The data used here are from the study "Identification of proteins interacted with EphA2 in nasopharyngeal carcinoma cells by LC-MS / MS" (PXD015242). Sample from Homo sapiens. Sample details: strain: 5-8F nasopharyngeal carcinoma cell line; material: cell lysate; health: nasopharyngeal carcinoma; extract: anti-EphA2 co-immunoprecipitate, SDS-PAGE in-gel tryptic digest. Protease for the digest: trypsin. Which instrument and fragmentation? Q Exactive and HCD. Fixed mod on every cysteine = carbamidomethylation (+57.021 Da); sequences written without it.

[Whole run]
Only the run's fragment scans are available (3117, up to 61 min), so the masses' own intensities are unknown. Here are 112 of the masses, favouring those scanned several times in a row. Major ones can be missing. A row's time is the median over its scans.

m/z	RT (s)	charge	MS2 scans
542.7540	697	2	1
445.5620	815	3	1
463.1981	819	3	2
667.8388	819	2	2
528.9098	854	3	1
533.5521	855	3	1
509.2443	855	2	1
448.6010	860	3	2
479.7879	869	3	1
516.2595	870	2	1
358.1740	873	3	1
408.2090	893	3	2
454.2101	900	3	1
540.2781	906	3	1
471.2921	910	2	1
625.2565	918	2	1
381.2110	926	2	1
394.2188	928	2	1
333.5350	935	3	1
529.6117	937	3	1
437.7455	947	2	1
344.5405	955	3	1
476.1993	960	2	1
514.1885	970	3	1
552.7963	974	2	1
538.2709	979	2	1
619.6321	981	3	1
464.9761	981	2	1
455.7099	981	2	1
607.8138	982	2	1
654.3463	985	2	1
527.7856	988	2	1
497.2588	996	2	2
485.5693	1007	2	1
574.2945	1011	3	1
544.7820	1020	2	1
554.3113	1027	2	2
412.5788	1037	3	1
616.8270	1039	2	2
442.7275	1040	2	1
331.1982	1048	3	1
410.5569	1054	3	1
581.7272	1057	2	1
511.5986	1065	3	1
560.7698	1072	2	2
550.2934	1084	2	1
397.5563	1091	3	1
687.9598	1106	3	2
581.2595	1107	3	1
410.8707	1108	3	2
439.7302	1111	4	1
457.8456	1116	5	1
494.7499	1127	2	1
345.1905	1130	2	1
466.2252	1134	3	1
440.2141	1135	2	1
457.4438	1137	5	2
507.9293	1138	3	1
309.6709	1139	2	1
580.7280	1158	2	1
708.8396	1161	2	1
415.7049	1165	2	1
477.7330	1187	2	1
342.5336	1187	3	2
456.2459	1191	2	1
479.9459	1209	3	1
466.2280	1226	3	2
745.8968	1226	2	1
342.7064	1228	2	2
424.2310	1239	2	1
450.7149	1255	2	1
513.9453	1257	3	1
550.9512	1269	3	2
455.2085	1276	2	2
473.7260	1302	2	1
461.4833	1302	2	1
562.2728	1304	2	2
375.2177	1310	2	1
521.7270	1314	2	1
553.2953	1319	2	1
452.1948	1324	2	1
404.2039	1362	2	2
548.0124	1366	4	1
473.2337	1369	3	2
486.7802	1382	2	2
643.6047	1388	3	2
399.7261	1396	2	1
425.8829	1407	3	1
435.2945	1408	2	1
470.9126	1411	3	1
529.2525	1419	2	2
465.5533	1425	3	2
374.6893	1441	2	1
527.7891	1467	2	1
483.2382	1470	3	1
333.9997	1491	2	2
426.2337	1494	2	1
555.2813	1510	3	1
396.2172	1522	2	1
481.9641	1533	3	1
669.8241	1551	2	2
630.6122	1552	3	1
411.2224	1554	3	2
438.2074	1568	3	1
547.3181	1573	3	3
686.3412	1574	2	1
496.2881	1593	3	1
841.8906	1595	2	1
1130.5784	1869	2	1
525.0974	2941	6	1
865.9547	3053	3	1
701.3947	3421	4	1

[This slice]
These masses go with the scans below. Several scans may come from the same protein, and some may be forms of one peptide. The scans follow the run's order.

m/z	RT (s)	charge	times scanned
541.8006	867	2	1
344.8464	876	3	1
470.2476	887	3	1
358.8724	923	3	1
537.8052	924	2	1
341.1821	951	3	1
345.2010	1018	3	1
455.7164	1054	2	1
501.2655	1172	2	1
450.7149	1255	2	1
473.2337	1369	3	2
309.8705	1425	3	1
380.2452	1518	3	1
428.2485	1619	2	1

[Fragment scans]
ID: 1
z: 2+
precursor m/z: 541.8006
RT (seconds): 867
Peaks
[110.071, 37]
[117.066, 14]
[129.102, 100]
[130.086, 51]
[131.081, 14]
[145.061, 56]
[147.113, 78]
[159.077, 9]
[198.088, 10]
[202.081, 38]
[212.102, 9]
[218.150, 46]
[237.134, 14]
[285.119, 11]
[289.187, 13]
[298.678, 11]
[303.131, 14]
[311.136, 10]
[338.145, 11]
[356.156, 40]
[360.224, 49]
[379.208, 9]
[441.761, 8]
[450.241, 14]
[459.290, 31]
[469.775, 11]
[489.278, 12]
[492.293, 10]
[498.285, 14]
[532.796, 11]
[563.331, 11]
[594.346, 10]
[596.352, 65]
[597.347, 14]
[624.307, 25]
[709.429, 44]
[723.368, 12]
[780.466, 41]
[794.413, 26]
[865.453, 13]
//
Fragment assignments: [(110.071, "imm H"), (117.066, "a(2)"), (129.102, "y(1)-18"), (130.086, "y(1)-17"), (131.081, "int. GT-28"), (145.061, "b(2)"), (147.113, "y(1)"), (159.077, "int. GT"), (202.081, "b(3)"), (218.150, "y(2)"), (237.134, "int. HV"), (285.119, "b(4)-18"), (289.187, "y(3)"), (298.678, "y(6)(2+)"), (303.131, "b(4)"), (356.156, "b(5)-18"), (360.224, "y(4)"), (379.208, "int. HVAA"), (459.290, "y(5)"), (469.775, "y(10)(2+)"), (489.278, "y(11)-18(2+)"), (498.285, "y(11)(2+)"), (532.796, "prec-18(2+)"), (596.352, "y(6)"), (624.307, "b(7)"), (709.429, "y(7)"), (723.368, "b(8)"), (780.466, "y(8)"), (794.413, "b(9)"), (865.453, "b(10)")]
Proposed peptide: SGGTALHVAAAK
Probability: 0.99
From: Protein phosphatase 1 regulatory subunit 12A (PPP1R12A, O14974)

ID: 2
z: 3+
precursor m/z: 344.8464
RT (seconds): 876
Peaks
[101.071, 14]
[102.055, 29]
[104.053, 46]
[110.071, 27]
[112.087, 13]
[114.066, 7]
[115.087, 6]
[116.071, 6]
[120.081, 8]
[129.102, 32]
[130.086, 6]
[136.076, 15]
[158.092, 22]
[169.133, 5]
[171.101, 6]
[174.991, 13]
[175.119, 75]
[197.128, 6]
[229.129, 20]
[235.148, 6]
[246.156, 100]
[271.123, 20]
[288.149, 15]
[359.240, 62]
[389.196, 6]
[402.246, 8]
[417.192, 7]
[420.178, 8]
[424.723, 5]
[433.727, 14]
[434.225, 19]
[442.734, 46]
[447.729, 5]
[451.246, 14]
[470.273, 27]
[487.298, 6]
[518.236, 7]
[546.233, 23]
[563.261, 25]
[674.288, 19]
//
Fragment assignments: [(101.071, "imm Q"), (102.055, "imm E"), (104.053, "imm M"), (112.087, "imm R-17"), (158.092, "y(1)-17"), (175.119, "y(1)"), (229.129, "y(2)-17"), (246.156, "y(2)"), (271.123, "b(2)-17"), (288.149, "b(2)"), (359.240, "y(3)"), (389.196, "a(3)"), (417.192, "b(3)"), (442.734, "y(7)-17(2+)"), (451.246, "y(7)(2+)"), (470.273, "y(4)-17"), (487.298, "y(4)"), (518.236, "a(4)"), (546.233, "b(4)"), (674.288, "b(5)")]
Proposed peptide: MREEQLAR
Probability: 0.99
From: MAP7 domain-containing protein 1 (MAP7D1, Q3KQU3)

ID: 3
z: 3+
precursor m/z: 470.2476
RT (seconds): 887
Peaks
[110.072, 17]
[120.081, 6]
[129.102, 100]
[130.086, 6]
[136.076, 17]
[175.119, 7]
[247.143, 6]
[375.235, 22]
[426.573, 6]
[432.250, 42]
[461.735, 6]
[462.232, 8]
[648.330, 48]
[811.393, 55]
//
Fragment assignments: nothing assigned
Proposed peptide: no confident match

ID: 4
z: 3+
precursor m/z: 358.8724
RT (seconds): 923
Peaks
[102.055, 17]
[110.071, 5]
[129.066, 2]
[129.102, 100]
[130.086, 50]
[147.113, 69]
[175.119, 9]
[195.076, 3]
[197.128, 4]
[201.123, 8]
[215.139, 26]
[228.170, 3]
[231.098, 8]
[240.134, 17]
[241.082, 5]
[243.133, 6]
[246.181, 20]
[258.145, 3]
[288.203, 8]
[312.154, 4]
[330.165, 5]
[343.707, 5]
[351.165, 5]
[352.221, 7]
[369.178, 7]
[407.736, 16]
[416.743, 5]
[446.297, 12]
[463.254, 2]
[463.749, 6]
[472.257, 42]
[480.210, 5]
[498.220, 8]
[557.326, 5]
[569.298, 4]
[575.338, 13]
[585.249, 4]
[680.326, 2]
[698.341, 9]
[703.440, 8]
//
Fragment assignments: [(102.055, "imm E"), (129.102, "y(1)-18"), (130.086, "y(1)-17"), (147.113, "y(1)"), (201.123, "int. SL"), (215.139, "a(2)"), (228.170, "y(2)-18"), (240.134, "int. EK-18"), (243.133, "b(2)"), (246.181, "y(2)"), (258.145, "int. EK"), (312.154, "int. ESL-18"), (330.165, "int. ESL"), (343.707, "y(6)-17(2+)"), (352.221, "y(6)(2+)"), (407.736, "y(7)-18(2+)"), (416.743, "y(7)(2+)"), (446.297, "y(4)"), (472.257, "y(8)-18(2+)"), (557.326, "y(5)-18"), (575.338, "y(5)"), (698.341, "b(6)-18"), (703.440, "y(6)")]
Proposed peptide: LEEKESLVK
Probability: 0.99
From: Protein CIP2A (CIP2A, Q8TCG1)

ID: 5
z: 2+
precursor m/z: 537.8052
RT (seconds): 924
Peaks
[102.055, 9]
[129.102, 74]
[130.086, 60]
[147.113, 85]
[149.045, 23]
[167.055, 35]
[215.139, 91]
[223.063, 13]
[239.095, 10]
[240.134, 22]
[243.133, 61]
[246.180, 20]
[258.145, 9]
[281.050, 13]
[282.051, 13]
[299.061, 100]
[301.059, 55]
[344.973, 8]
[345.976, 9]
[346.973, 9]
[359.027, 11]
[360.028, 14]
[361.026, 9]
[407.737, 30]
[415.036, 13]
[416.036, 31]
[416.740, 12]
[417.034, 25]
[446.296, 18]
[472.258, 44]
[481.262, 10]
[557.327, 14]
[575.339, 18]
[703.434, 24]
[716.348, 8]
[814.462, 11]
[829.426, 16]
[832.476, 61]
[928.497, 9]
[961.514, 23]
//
The same neutral mass as scan 4, in a different charge state and at about the same time. Shared peaks include scan 4's b(2), y(1), y(2), y(4), y(5), y(6) and y(7)(2+).
Fragment assignments: [(102.055, "imm E"), (129.102, "y(1)-18"), (130.086, "y(1)-17"), (147.113, "y(1)"), (215.139, "a(2)"), (240.134, "int. EK-18"), (243.133, "b(2)"), (246.180, "y(2)"), (258.145, "int. EK"), (407.737, "y(7)-18(2+)"), (416.740, "y(7)(2+)"), (446.296, "y(4)"), (472.258, "y(8)-18(2+)"), (481.262, "y(8)(2+)"), (557.327, "y(5)-18"), (575.339, "y(5)"), (703.434, "y(6)"), (716.348, "b(6)"), (814.462, "y(7)-18"), (829.426, "b(7)"), (832.476, "y(7)"), (928.497, "b(8)"), (961.514, "y(8)")]
Proposed peptide: LEEKESLVK
Probability: 0.99
From: Protein CIP2A (CIP2A, Q8TCG1)

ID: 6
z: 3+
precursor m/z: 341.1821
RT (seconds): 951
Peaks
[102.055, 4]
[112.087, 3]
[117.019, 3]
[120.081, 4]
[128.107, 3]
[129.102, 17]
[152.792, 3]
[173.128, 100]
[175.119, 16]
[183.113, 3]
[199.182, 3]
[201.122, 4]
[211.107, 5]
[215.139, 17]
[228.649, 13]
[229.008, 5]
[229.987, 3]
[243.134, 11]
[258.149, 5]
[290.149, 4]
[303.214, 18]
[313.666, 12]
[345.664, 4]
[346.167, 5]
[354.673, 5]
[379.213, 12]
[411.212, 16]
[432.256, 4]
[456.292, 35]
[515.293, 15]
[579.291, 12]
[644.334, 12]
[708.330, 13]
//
Fragment assignments: [(102.055, "imm E"), (112.087, "imm R-17"), (173.128, "a(2)"), (175.119, "y(1)"), (183.113, "b(2)-18"), (201.122, "b(2)"), (215.139, "int. LE-28"), (243.134, "int. LE"), (258.149, "y(4)-64(2+)"), (290.149, "y(4)(2+)"), (303.214, "y(2)"), (345.664, "y(5)-18(2+)"), (354.673, "y(5)(2+)"), (379.213, "y(6)-64(2+)"), (411.212, "y(6)(2+)"), (432.256, "y(3)"), (515.293, "y(4)-64"), (579.291, "y(4)"), (644.334, "y(5)-64"), (708.330, "y(5)")]
Proposed peptide: SLLEM(+15.99)EKR
Probability: 0.99
From: Protein phosphatase 1 regulatory subunit 12A (PPP1R12A, O14974)

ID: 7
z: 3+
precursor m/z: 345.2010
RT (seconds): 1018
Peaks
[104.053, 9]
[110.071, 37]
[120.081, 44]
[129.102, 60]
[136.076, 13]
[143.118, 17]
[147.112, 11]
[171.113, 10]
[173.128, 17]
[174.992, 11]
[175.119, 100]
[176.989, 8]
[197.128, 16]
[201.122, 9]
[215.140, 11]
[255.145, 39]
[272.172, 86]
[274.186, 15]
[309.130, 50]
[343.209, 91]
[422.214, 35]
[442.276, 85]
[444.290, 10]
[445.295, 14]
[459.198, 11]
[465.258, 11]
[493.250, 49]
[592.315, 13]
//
Fragment assignments: [(110.071, "imm H"), (143.118, "int. AV-28"), (171.113, "int. AV"), (175.119, "y(1)"), (255.145, "y(2)-17"), (272.172, "y(2)"), (309.130, "b(3)"), (343.209, "y(3)"), (422.214, "b(4)"), (442.276, "y(4)"), (465.258, "a(5)"), (493.250, "b(5)"), (592.315, "b(6)")]
Proposed peptide: NGHLAVVAPR
Probability: 0.99
From: Unconventional myosin-Ic (MYO1C, O00159)

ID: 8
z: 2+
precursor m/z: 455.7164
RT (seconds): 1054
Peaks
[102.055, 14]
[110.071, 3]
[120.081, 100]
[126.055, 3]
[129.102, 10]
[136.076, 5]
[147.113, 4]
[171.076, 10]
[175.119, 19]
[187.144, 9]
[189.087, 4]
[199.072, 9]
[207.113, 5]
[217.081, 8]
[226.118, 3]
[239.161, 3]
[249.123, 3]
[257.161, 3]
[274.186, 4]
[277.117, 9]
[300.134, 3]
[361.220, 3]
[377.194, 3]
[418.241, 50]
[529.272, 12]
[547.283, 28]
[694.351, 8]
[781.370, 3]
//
Fragment assignments: nothing assigned
Proposed peptide: no confident match

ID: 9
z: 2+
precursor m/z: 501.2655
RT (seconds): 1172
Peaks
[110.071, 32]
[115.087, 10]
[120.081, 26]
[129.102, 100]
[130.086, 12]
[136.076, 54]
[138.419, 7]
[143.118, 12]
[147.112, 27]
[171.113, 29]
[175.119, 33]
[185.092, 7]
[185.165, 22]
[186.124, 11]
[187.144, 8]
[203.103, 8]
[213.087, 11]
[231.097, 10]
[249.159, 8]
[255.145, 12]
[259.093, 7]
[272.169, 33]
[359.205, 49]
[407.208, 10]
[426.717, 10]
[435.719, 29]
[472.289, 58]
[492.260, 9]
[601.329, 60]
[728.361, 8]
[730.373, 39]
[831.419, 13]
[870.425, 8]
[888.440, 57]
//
Fragment assignments: nothing assigned
Proposed peptide: not identified

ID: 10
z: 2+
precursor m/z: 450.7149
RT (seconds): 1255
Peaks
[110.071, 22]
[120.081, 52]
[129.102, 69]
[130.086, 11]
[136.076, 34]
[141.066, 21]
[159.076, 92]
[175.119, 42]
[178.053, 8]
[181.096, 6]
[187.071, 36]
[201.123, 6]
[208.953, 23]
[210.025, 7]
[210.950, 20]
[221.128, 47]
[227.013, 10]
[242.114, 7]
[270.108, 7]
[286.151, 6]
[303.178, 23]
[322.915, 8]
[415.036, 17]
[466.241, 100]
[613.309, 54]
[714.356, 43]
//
Fragment assignments: [(120.081, "imm F"), (136.076, "imm Y"), (159.076, "a(2)"), (187.071, "b(2)"), (270.108, "b(3)-18"), (286.151, "y(2)-17"), (303.178, "y(2)"), (466.241, "y(3)"), (613.309, "y(4)"), (714.356, "y(5)")]
Proposed peptide: DATFYNR(+14.02)
Probability: 0.50
From: Protein KRI1 homolog (KRI1, Q8N9T8), if the peptide is right

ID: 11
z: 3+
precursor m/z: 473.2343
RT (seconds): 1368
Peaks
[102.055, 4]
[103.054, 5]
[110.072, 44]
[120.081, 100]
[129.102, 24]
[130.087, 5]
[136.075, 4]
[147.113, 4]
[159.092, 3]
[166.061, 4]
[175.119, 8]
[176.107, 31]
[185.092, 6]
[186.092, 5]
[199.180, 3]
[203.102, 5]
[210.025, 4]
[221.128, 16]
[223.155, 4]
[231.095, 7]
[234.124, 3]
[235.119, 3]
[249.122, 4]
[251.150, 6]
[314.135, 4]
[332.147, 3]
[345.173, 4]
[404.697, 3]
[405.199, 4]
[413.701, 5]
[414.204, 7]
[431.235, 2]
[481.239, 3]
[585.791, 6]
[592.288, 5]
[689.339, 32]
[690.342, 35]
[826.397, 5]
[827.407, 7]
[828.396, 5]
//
Fragment assignments: nothing assigned
Proposed peptide: none found

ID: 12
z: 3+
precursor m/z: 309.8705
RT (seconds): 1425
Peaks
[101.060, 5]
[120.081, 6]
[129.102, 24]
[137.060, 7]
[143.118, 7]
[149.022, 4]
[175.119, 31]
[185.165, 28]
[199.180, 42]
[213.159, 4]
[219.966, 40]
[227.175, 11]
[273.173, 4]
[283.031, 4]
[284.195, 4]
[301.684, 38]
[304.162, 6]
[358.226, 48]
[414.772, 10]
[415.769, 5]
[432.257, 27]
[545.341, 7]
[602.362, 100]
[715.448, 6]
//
Fragment assignments: [(175.119, "y(1)"), (185.165, "a(2)"), (199.180, "int. LL-28"), (213.159, "b(2)"), (227.175, "int. LL"), (273.173, "y(4)(2+)"), (284.195, "int. LLG"), (301.684, "y(5)(2+)"), (304.162, "y(2)"), (358.226, "y(6)(2+)"), (414.772, "y(7)(2+)"), (432.257, "y(3)"), (545.341, "y(4)"), (602.362, "y(5)"), (715.448, "y(6)")]
Proposed peptide: VLLGLKER
Probability: 0.99
From: Aspartyl/asparaginyl beta-hydroxylase (ASPH, Q12797)

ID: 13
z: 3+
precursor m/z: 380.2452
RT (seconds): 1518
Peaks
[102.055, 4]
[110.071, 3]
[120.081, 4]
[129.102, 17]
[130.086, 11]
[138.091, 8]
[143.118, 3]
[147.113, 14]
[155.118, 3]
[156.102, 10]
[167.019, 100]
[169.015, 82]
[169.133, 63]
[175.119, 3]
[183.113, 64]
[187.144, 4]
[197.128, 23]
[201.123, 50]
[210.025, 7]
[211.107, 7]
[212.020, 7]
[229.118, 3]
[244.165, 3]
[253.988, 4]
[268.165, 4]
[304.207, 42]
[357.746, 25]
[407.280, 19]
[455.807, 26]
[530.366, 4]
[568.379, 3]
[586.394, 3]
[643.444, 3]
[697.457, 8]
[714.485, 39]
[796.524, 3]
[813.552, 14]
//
Fragment assignments: [(129.102, "y(1)-18"), (130.086, "y(1)-17"), (147.113, "y(1)"), (244.165, "y(5)(2+)"), (268.165, "b(5)-18(2+)"), (357.746, "y(7)(2+)"), (407.280, "y(8)(2+)"), (586.394, "y(6)"), (697.457, "y(7)-17"), (714.485, "y(7)"), (796.524, "y(8)-17"), (813.552, "y(8)")]
Proposed peptide: LPDVKVAGLVK
Probability: 0.80
Could also be: LDPVKVAGLVK [0.20]
Two adjacent residues could be the other way round.
From: ATPase family gene 2 protein homolog A (AFG2A, Q8NB90), if the peptide is right

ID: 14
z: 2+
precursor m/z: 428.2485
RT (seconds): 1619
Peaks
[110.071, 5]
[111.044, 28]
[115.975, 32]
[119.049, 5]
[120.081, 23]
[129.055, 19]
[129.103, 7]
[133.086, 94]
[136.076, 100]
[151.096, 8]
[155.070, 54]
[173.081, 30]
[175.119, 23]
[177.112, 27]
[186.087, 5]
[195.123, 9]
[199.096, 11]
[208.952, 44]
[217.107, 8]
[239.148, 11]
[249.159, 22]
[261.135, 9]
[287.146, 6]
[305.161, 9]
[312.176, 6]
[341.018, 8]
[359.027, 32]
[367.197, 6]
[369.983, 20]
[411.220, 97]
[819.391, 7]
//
Fragment assignments: nothing assigned
Proposed peptide: no reliable match

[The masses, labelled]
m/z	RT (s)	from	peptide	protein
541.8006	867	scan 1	SGGTALHVAAAK	PPP1R12A
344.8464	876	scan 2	MREEQLAR	MAP7D1
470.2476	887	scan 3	no label	-
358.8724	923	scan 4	LEEKESLVK	CIP2A
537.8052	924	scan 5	LEEKESLVK	CIP2A
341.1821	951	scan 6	SLLEM(+15.99)EKR	PPP1R12A
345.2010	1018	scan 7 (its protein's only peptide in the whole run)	NGHLAVVAPR	MYO1C (rests on one peptide)
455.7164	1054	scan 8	no label	-
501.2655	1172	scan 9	no label	-
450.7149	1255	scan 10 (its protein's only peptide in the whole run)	DATFYNR(+14.02) (uncertain)	KRI1, if the peptide is right (rests on one peptide)
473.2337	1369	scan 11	no label	-
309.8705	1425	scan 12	VLLGLKER	ASPH
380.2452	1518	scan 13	LPDVKVAGLVK (uncertain)	AFG2A, if the peptide is right
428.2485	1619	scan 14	no label	-

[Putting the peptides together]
- Scans 1 and 6: 2 peptides of Protein phosphatase 1 regulatory subunit 12A (PPP1R12A, O14974). These scans cover residues 198-209 and 978-985 of its 1030 residues.